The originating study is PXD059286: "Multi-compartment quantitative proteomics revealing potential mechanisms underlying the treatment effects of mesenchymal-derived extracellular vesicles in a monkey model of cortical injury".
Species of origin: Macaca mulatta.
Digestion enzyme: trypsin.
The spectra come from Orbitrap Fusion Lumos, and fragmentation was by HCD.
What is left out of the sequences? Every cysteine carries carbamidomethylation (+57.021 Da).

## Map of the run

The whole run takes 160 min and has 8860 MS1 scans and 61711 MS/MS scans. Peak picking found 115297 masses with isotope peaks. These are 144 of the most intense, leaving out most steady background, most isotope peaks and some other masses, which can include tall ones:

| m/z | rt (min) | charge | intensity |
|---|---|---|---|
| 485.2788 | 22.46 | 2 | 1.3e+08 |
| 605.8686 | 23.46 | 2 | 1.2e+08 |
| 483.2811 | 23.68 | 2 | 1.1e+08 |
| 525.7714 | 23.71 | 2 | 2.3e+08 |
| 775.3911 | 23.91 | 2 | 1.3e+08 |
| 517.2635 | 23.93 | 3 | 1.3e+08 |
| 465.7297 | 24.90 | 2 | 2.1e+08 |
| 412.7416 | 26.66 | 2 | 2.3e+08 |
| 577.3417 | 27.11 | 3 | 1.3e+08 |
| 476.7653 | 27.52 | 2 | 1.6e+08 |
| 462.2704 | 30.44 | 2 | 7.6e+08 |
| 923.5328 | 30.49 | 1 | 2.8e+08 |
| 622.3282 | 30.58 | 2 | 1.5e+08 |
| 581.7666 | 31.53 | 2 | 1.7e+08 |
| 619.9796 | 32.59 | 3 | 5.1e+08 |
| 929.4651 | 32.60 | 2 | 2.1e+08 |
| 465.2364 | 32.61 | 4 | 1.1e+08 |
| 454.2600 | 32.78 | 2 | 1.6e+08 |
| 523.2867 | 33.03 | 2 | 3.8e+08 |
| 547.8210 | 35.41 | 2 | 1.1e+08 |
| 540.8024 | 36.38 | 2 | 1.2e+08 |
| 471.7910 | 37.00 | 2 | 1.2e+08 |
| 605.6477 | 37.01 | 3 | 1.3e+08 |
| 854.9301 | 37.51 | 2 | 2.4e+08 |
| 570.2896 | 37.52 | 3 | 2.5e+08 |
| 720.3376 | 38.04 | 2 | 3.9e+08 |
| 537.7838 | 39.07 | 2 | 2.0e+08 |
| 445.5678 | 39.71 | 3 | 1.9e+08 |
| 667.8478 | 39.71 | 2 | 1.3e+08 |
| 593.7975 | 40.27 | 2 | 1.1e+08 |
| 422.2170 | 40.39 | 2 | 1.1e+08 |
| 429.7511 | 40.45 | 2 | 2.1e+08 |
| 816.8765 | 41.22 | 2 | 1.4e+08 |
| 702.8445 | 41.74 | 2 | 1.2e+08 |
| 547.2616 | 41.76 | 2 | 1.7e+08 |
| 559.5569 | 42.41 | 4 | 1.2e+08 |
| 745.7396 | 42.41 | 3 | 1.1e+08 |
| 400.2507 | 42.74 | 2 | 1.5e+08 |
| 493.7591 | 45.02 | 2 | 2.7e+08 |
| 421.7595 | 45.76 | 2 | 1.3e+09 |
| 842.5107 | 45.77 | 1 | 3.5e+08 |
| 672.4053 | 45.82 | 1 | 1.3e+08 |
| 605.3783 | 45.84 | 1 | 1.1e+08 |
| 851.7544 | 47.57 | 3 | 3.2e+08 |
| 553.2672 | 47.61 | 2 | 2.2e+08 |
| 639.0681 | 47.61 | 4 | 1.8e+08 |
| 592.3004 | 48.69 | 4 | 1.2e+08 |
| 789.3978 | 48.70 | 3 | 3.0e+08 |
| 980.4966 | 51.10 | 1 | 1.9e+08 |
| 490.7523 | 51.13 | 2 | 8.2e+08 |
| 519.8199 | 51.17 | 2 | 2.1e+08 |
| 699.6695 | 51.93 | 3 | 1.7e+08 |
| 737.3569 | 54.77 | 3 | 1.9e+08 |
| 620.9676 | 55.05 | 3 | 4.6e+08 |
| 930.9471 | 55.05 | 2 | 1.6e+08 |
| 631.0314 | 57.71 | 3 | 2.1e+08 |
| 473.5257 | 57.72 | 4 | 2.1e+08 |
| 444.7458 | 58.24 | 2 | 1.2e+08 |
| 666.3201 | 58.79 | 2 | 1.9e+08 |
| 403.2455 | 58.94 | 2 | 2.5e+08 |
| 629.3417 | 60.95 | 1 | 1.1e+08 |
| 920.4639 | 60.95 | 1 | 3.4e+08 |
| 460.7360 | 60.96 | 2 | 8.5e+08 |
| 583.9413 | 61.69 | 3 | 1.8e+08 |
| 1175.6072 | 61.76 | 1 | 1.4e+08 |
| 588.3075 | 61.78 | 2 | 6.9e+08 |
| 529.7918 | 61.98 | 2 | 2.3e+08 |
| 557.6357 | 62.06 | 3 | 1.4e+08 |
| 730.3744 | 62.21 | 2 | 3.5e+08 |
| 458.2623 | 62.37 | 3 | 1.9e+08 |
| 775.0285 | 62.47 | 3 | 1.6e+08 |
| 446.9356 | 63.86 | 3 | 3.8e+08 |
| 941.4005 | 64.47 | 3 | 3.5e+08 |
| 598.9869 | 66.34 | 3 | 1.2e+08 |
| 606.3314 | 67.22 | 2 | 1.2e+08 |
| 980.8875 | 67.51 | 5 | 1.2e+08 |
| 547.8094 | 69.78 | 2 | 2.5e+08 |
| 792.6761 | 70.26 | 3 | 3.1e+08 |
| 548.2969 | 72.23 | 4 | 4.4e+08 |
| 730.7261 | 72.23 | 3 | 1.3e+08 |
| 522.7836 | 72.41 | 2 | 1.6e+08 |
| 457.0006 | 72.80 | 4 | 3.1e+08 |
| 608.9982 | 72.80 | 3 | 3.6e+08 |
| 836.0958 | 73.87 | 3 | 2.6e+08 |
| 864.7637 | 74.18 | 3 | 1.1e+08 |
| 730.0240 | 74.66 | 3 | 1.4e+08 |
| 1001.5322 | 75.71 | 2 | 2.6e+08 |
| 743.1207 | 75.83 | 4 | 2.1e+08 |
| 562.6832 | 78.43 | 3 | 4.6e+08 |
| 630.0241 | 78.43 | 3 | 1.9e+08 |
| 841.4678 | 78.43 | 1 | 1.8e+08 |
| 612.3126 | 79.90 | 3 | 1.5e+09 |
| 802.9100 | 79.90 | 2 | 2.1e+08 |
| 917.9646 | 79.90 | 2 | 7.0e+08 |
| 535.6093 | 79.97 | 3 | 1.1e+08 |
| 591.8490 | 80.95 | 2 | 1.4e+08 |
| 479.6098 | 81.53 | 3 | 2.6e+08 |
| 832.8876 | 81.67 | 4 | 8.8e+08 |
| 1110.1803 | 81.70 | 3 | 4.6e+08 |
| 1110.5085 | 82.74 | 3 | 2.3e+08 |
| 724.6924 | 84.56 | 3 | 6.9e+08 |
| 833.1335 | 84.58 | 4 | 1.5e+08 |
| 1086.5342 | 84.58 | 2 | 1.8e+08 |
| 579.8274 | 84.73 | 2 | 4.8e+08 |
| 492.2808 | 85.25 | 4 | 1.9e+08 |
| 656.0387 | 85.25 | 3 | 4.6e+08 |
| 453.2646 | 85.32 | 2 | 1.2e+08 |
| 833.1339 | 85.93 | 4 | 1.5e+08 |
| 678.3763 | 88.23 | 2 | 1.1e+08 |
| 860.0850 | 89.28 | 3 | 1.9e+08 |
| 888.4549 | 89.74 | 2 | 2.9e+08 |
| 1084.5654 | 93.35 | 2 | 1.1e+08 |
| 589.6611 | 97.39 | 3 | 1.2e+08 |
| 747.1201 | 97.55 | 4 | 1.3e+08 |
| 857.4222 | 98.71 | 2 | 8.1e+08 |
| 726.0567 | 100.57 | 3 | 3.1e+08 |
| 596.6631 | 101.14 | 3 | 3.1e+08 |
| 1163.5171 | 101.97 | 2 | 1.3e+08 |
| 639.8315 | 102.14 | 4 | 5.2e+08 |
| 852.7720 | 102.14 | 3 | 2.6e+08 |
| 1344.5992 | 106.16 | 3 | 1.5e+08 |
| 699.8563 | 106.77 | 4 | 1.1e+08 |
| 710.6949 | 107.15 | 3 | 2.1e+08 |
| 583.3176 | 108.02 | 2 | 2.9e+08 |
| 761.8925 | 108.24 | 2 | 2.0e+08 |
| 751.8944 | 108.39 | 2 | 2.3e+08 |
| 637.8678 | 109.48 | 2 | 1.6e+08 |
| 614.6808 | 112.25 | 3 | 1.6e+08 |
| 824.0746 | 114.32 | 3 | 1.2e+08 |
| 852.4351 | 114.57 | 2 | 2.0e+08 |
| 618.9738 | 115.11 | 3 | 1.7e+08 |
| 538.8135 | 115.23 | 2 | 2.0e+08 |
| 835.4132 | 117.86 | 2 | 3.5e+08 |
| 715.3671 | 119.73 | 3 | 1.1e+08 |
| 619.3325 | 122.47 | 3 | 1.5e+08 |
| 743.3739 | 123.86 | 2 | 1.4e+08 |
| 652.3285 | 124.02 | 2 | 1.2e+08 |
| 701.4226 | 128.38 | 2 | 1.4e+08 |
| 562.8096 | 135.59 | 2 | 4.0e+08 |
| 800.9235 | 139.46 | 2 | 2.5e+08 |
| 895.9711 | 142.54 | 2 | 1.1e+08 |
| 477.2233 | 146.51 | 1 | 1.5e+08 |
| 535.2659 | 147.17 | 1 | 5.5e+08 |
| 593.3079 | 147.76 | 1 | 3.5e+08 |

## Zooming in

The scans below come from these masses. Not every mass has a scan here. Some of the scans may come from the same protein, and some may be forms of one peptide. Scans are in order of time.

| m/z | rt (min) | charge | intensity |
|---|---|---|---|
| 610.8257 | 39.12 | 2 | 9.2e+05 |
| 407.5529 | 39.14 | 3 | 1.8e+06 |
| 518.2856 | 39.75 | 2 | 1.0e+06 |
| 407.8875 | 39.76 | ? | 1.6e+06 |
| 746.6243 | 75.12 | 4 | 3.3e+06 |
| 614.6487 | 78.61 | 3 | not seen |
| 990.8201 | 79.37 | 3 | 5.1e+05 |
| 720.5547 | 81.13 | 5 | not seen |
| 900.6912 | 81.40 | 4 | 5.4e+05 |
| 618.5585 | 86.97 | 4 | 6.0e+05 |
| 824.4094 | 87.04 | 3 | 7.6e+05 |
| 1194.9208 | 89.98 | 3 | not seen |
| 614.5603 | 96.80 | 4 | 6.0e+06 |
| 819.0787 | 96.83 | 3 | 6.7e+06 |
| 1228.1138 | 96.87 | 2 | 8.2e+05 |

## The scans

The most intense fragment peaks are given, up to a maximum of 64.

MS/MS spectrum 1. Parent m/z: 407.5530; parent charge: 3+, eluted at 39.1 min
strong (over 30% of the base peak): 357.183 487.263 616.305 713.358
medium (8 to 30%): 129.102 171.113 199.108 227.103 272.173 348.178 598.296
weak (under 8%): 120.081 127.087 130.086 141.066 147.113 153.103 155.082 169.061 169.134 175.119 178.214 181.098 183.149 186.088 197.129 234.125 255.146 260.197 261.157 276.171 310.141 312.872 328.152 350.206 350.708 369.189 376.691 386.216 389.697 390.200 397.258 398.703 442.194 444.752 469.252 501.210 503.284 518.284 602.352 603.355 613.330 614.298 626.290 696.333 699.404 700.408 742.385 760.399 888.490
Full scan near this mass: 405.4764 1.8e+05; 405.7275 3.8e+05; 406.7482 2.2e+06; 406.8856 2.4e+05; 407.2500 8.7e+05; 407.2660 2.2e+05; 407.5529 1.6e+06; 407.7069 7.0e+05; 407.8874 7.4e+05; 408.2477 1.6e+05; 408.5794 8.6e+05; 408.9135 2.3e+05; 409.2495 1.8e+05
Assignment: ANFKFTDHLK
How sure: 90%
Also possible: n/a
Ions assigned: 120.081 [imm. F], 129.102 [y1-18], 130.086 [y1-17], 147.113 [y1], 169.061 [b2-17], 186.088 [b2], 260.197 [y2], 397.258 [y3], 444.752 [y7^2], 518.284 [y8^2], 613.330 [y5], 742.385 [y6-18], 760.399 [y6], 888.490 [y7]

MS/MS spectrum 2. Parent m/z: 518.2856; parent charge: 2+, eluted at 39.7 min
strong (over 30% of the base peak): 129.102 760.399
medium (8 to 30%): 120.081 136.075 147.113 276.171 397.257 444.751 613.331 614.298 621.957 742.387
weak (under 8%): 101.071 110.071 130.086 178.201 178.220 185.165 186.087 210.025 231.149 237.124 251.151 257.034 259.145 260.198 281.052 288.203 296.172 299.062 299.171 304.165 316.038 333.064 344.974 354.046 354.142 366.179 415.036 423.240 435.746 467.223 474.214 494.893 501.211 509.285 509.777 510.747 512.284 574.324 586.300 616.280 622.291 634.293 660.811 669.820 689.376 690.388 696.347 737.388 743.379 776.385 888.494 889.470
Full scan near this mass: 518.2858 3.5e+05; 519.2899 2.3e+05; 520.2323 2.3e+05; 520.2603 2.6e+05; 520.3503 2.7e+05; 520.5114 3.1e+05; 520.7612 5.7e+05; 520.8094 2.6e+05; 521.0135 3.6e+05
Compared with scan 1, this peptide measures about 185.08 Da lighter. The peaks in common include that scan's y1, y2, y3, y5, y6, y7 and y7^2.
Assignment: FKFTDHLK
How sure: 99%
Also possible: n/a
Ions assigned: 110.071 [imm. H], 120.081 [imm. F], 129.102 [y1-18], 130.086 [y1-17], 147.113 [y1], 251.151 [int HL], 259.145 [b2-17], 260.198 [y2], 276.171 [b2], 354.142 [int TDH], 366.179 [int DHL], 397.257 [y3], 423.240 [b3], 435.746 [y7-18^2], 444.751 [y7^2], 467.223 [int TDHL], 501.211 [int FTDH], 509.285 [parent-18^2], 509.777 [parent-17^2], 512.284 [y4], 613.331 [y5], 622.291 [b5-17], 742.387 [y6-18], 743.379 [y6-17], 760.399 [y6], 888.494 [y7]

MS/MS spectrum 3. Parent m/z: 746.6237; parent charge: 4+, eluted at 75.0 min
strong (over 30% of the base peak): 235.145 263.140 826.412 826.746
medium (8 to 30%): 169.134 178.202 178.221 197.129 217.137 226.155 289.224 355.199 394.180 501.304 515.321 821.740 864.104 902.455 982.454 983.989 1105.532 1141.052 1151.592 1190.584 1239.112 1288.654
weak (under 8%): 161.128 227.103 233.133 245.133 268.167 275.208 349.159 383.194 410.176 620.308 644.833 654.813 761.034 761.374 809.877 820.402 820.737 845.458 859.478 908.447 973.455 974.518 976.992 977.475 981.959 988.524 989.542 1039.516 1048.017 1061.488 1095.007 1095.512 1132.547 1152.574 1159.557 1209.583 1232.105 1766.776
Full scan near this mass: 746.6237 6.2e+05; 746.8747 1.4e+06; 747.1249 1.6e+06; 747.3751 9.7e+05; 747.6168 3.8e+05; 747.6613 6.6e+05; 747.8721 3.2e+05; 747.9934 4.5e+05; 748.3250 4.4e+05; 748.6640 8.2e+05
Assignment: YVMLPVADQYNCIKHYEGSTVPEKK[Methyl]
How sure: 45%
Also possible: YVMLPVADQYNCIKHYEGSTVPEK[Methyl]K (prob. 20%); YVMLPVADQYNCIKHYEGSTVPE[Methyl]KK (prob. 20%)
Ions assigned, assuming the first: 161.128 [y1], 169.134 [int PV-28], 197.129 [int PV], 217.137 [int ML-28], 227.103 [int PE], 235.145 [a2], 245.133 [int ML], 263.140 [b2], 268.167 [int PVA], 289.224 [y2], 355.199 [int PEK], 383.194 [int PVAD], 394.180 [b3], 515.321 [y4], 644.833 [y11^2], 761.034 [y19^3], 761.374 [y19^3 M+1], 826.412 [y21^3], 826.746 [y21^3 M+1], 864.104 [y22^3], 902.455 [y15^2], 983.989 [y16^2], 988.524 [y9], 1039.516 [y17-17^2], 1048.017 [y17^2], 1105.532 [y18^2], 1132.547 [y19-17^2], 1141.052 [y19^2], 1151.592 [y10], 1190.584 [y20^2], 1239.112 [y21^2], 1288.654 [y11]

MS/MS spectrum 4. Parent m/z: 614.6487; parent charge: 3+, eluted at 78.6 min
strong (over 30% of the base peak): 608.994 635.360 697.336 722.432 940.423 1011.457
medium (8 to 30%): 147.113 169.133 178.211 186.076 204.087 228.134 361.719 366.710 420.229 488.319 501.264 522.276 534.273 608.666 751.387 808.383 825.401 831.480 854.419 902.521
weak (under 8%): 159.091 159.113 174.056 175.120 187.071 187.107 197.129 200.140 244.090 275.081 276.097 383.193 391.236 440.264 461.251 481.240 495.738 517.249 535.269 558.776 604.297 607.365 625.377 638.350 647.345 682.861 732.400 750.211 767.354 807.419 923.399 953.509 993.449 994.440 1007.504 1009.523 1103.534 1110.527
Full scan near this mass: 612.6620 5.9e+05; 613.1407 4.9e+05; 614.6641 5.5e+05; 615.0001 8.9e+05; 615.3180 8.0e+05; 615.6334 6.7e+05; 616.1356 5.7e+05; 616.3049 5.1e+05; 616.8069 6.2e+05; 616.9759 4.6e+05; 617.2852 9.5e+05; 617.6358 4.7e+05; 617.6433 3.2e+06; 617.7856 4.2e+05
Assignment: KYVMLPVADQYNCIK
How sure: 99%
Also possible: n/a
Ions assigned: 147.113 [y1], 169.133 [int PV-28], 187.071 [int AD], 197.129 [int PV], 275.081 [int NC], 366.710 [b6^2], 383.193 [int PVAD], 391.236 [b3], 420.229 [y3], 517.249 [y4-17], 522.276 [b4], 534.273 [y4], 604.297 [y10^2], 607.365 [a5], 635.360 [b5], 697.336 [y5], 825.401 [y6], 831.480 [b7], 902.521 [b8], 923.399 [y7-17], 940.423 [y7], 993.449 [y8-18], 994.440 [y8-17], 1011.457 [y8], 1110.527 [y9]

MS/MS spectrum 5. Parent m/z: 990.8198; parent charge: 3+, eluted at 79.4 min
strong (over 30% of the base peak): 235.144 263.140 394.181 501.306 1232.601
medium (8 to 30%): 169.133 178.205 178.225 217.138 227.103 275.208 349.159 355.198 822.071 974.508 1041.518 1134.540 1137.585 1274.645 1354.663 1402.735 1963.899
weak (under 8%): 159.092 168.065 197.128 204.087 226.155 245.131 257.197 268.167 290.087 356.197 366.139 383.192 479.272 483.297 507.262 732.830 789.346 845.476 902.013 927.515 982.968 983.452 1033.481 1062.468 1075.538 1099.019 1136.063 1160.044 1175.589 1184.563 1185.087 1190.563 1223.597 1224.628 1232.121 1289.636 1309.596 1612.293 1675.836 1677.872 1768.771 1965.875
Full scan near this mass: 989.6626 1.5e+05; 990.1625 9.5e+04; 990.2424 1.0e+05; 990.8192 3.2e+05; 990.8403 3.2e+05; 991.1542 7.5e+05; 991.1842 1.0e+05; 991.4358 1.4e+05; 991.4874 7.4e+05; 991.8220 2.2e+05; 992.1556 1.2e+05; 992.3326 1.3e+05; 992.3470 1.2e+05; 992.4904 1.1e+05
Assignment: YVMLPVADQYN[Deamidated]CIKHYEGSTVPEKK
How sure: 80%
Also possible: YVMLPVADQ[Deamidated]YNCIKHYEGSTVPEKK (prob. 15%)
Ions assigned, assuming the first: 169.133 [int PV-28], 197.128 [int PV], 227.103 [int PE], 235.144 [a2], 245.131 [b2-18], 257.197 [y2-18], 263.140 [b2], 268.167 [int PVA], 275.208 [y2], 355.198 [int PEK], 383.192 [int PVAD], 394.181 [b3], 479.272 [a4], 483.297 [y4-18], 501.306 [y4], 507.262 [b4], 845.476 [y8], 974.508 [y9], 1041.518 [y17^2], 1099.019 [y18^2], 1134.540 [y19^2], 1137.585 [y10], 1223.597 [y21-18^2], 1232.601 [y21^2], 1274.645 [y11], 1354.663 [y23^2], 1402.735 [y12], 1675.836 [y14]

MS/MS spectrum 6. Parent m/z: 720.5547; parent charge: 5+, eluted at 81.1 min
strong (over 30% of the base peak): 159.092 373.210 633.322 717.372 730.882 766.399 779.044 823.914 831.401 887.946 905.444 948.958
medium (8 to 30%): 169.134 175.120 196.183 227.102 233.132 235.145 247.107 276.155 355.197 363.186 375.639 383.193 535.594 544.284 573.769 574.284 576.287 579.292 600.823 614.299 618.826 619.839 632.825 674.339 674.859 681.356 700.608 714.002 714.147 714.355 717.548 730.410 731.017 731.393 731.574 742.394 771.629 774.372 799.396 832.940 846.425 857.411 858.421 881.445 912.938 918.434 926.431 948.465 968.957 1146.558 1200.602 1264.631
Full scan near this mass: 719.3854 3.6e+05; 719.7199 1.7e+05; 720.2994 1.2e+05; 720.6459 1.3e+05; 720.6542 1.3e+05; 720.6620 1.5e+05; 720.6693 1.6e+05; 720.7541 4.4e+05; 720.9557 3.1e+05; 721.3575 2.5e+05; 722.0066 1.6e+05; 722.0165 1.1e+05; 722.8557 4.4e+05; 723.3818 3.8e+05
Assignment: FTDHLKYVM[Oxidation]LPVADQYNCIKHYEGSTVPEK
How sure: 99%
Also possible: n/a
Ions assigned: 227.102 [int PE], 276.155 [y2], 355.197 [y3-18], 363.186 [b6-17^2], 373.210 [y3], 383.193 [int PVAD], 573.769 [y10^2], 576.287 [b9^2], 614.299 [b5], 632.825 [b10^2], 633.322 [b10^2 M+1], 681.356 [b11^2], 717.372 [y7], 730.882 [b12^2], 742.394 [b6], 766.399 [b13^2], 774.372 [y13^2], 779.044 [y20^3], 823.914 [b14^2], 831.401 [y14^2], 846.425 [y8], 887.946 [b15^2], 905.444 [b7], 912.938 [y15^2], 918.434 [b22^3], 1146.558 [y10], 1264.631 [b10]

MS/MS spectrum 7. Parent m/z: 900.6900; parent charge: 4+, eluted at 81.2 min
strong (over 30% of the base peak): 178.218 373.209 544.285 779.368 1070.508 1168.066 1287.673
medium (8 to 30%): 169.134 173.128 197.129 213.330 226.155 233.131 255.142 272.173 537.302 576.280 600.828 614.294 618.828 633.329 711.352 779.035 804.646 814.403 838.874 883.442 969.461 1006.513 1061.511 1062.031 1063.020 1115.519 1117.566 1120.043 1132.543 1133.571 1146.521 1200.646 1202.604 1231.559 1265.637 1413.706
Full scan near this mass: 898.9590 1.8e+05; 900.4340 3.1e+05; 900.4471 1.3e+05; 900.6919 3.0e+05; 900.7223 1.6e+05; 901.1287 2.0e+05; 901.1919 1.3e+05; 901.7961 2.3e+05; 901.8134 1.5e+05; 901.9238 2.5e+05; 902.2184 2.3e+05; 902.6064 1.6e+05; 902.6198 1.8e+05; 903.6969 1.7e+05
Assignment: FTDHLKYVM[Oxidation]LPVADQYNCIKHYEGSTVPEK as its M+1 isotope
How sure: 60%
Also possible: something unlisted (prob. 40%)
Ions assigned: 373.209 [y3], 576.280 [b9^2], 614.294 [b5], 779.035 [y20^3], 779.368 [y20^3 M+1], 969.461 [b16^2], 1117.566 [y28^3], 1146.521 [y10], 1168.066 [y20^2], 1200.646 [b10-64]

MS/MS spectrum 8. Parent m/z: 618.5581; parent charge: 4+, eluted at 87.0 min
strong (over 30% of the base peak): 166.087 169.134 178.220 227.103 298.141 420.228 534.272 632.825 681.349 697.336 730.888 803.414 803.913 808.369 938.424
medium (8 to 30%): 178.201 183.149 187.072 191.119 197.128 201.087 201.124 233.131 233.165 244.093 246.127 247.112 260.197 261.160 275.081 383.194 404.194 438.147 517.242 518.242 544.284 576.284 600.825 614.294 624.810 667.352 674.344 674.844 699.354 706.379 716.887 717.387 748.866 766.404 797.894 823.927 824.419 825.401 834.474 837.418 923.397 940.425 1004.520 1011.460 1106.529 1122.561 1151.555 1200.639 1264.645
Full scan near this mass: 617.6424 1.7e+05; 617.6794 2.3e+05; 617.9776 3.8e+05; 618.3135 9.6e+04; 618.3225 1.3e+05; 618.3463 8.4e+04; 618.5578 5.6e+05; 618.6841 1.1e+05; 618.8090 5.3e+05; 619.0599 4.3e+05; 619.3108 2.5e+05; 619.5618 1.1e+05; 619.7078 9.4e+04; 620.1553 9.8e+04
Against scan 6, this peptide measures about 1127.53 Da lighter. The peaks in common include that scan's b5, b9^2, b10, b10^2, b11^2, b12^2, b13^2 and b14^2.
Assignment: FTDHLKYVM[Oxidation]LPVADQYNCIK
How sure: 99%
Also possible: n/a
Ions assigned: 169.134 [int PV-28], 187.072 [int AD], 197.128 [int PV], 244.093 [int DQ], 247.112 [int VM[Oxidation]], 260.197 [y2], 275.081 [int NC], 383.194 [int PVAD], 420.228 [y3], 438.147 [int YNC], 517.242 [y4-17], 534.272 [y4], 576.284 [b9^2], 614.294 [b5], 632.825 [b10^2], 681.349 [b11^2], 697.336 [y5], 730.888 [b12^2], 766.404 [b13^2], 808.369 [y6-17], 823.927 [b14^2], 825.401 [y6], 923.397 [y7-17], 940.425 [y7], 1004.520 [b8], 1011.460 [y8], 1106.529 [b18^2], 1151.555 [b9], 1200.639 [b10-64], 1264.645 [b10]

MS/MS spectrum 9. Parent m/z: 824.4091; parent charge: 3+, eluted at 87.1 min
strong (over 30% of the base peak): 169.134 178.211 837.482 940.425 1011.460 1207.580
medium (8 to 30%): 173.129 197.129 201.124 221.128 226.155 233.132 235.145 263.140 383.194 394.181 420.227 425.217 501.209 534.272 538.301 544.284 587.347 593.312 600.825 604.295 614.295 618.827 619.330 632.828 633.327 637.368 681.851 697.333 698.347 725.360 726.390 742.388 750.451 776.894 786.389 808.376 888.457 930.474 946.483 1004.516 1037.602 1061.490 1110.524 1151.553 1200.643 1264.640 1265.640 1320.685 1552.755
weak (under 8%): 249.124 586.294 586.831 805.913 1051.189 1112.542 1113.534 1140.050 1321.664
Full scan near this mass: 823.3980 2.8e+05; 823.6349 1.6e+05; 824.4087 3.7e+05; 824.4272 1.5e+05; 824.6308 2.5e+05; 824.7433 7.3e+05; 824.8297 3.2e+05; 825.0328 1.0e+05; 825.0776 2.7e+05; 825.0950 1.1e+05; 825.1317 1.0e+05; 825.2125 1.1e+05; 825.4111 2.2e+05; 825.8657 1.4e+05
The same neutral mass as scan 8, at another charge and at about the same time. Shared peaks include scan 8's b9, b10, b10^2, y3, y4, y5, y7 and y8.
Assignment: FTDHLKYVM[Oxidation]LPVADQYNCIK
How sure: 99%
Also possible: n/a
Ions assigned: 169.134 [int PV-28], 197.129 [int PV], 221.128 [a2], 235.145 [int YV-28], 249.124 [b2], 263.140 [int YV], 383.194 [int PVAD], 420.227 [y3], 501.209 [b4], 534.272 [y4], 604.295 [y10^2], 614.295 [b5], 632.828 [b10^2], 633.327 [b10^2 M+1], 697.333 [y5], 725.360 [b6-17], 742.388 [b6], 808.376 [y6-17], 940.425 [y7], 1004.516 [b8], 1011.460 [y8], 1110.524 [y9], 1151.553 [b9], 1200.643 [b10-64], 1207.580 [y10], 1264.640 [b10], 1265.640 [b10 M+1], 1320.685 [y11]

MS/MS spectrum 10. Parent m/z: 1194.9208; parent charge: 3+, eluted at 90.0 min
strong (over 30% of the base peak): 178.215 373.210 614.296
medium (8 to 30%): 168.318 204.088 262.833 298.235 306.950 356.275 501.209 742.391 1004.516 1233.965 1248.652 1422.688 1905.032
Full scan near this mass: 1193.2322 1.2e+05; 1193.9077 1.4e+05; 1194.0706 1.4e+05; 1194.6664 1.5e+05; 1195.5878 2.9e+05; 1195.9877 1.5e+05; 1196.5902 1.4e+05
Relative to scan 6, this peptide measures about 16.00 Da lighter. Recurring here: scan 6's b5, b6 and y3. Shifted by that mass: scan 6's b10 to 1248.652.
Assignment: FTDHLKYVMLPVADQYNCIKHYEGSTVPEK
How sure: 60%
Also possible: something unlisted (prob. 40%)
Ions assigned: 373.210 [y3], 501.209 [b4], 614.296 [b5], 742.391 [b6], 1004.516 [b8], 1248.652 [b10]

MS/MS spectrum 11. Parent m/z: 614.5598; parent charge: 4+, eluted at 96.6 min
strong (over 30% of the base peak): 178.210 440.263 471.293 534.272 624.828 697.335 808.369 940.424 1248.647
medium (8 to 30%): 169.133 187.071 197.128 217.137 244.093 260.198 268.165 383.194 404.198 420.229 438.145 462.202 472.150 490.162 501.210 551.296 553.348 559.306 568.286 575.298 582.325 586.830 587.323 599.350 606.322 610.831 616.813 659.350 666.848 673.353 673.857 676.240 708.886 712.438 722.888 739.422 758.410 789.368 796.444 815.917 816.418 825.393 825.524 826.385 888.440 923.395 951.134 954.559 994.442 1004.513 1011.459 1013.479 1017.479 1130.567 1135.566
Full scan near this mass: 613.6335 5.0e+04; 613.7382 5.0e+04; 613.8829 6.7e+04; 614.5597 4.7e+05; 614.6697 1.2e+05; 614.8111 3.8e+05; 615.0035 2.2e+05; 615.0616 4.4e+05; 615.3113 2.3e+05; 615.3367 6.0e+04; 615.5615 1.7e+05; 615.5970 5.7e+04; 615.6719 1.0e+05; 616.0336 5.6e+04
Against scan 8, this peptide measures about 15.99 Da lighter. Shared peaks include scan 8's y2, y3, y4, y5, y6, y7 and y8. Moved by the same mass, divided by the ion's charge: scan 8's b9 to 1135.566, b9^2 to 568.286, b10 to 1248.647, b10^2 to 624.828, b11^2 to 673.353.
Assignment: FTDHLKYVMLPVADQYNCIK
How sure: 99%
Also possible: n/a
Ions assigned: 169.133 [int PV-28], 187.071 [int AD], 197.128 [int PV], 244.093 [int DQ], 260.198 [y2], 268.165 [int PVA], 383.194 [int PVAD], 420.229 [y3], 438.145 [int YNC], 462.202 [y7-17^2], 501.210 [b4], 534.272 [y4], 568.286 [b9^2], 624.828 [b10^2], 673.353 [b11^2], 673.857 [b11^2 M+1], 697.335 [y5], 722.888 [b12^2], 758.410 [b13^2], 808.369 [y6-17], 815.917 [b14^2], 816.418 [b14^2 M+1], 825.393 [y6], 923.395 [y7-17], 940.424 [y7], 994.442 [y8-17], 1011.459 [y8], 1135.566 [b9], 1248.647 [b10]
Likely co-fragmented peptide: VHQYFNVELIQPGAVK, 3+, precursor 614.67. Ions: 471.293 [y5], 599.350 [y6], 712.438 [y7], 789.368 [b6], 825.524 [y8], 888.440 [b7], 954.559 [y9], 1017.479 [b8], 1130.567 [b9]

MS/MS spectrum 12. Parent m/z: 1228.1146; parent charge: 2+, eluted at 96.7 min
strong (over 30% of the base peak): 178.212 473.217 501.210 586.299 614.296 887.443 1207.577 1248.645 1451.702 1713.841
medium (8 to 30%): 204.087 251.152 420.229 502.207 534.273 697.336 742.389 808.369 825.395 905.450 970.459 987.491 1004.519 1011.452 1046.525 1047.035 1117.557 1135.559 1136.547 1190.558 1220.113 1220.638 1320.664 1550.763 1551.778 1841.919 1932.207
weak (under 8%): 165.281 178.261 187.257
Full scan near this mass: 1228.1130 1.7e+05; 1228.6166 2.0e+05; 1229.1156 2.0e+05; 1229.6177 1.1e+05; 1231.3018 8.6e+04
The same neutral mass as scan 11, at another charge and at about the same time. Recurring here: scan 11's b4, b9, b10, y3, y4, y5, y6 and y8.
Assignment: FTDHLKYVMLPVADQYNCIK
How sure: 99%
Also possible: n/a
Ions assigned: 251.152 [int HL], 420.229 [y3], 473.217 [a4], 501.210 [b4], 534.273 [y4], 586.299 [a5], 614.296 [b5], 697.336 [y5], 742.389 [b6], 808.369 [y6-17], 825.395 [y6], 887.443 [b7-18], 905.450 [b7], 987.491 [b8-17], 1004.519 [b8], 1011.452 [y8], 1046.525 [y17^2], 1047.035 [y17^2 M+1], 1117.557 [b9-18], 1135.559 [b9], 1190.558 [y10-17], 1207.577 [y10], 1248.645 [b10], 1320.664 [y11], 1451.702 [y12], 1550.763 [y13], 1551.778 [y13 M+1], 1713.841 [y14], 1841.919 [y15]

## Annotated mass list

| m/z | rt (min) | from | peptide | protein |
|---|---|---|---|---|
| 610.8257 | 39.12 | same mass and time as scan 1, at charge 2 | ANFKFTDHLK | Haptoglobin (H9Z8D4) |
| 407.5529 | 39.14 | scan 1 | ANFKFTDHLK | Haptoglobin (H9Z8D4) |
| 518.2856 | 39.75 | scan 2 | FKFTDHLK | Haptoglobin (H9Z8D4) |
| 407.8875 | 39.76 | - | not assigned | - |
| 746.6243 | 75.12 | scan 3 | YVMLPVADQYNCIKHYEGSTVPEKK[Methyl] (site uncertain) | Haptoglobin (H9Z8D4) |
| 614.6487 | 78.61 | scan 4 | KYVMLPVADQYNCIK | Haptoglobin (H9Z8D4) |
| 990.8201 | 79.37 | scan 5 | YVMLPVADQYN[Deamidated]CIKHYEGSTVPEKK (site uncertain) | Haptoglobin (H9Z8D4) |
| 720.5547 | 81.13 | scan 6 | FTDHLKYVM[Oxidation]LPVADQYNCIKHYEGSTVPEK | Haptoglobin (H9Z8D4) |
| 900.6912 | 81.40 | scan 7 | FTDHLKYVM[Oxidation]LPVADQYNCIKHYEGSTVPEK as its M+1 isotope (uncertain) | Haptoglobin (H9Z8D4), if the peptide is right |
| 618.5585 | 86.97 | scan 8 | FTDHLKYVM[Oxidation]LPVADQYNCIK | Haptoglobin (H9Z8D4) |
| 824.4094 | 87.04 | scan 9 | FTDHLKYVM[Oxidation]LPVADQYNCIK | Haptoglobin (H9Z8D4) |
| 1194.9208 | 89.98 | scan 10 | FTDHLKYVMLPVADQYNCIKHYEGSTVPEK (uncertain) | Haptoglobin (H9Z8D4), if the peptide is right |
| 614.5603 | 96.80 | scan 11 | FTDHLKYVMLPVADQYNCIK | Haptoglobin (H9Z8D4) |
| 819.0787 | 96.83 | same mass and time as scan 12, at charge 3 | FTDHLKYVMLPVADQYNCIK | Haptoglobin (H9Z8D4) |
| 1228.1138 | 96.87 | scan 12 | FTDHLKYVMLPVADQYNCIK | Haptoglobin (H9Z8D4) |

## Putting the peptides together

- Scans 1, 2, 3, 4, 5, 6, 8, 9, 11 and 12: 6 peptides of Haptoglobin (HP, H9Z8D4). These scans cover residues 229-263 of its 347 residues. Scans 7 and 10 may belong here too.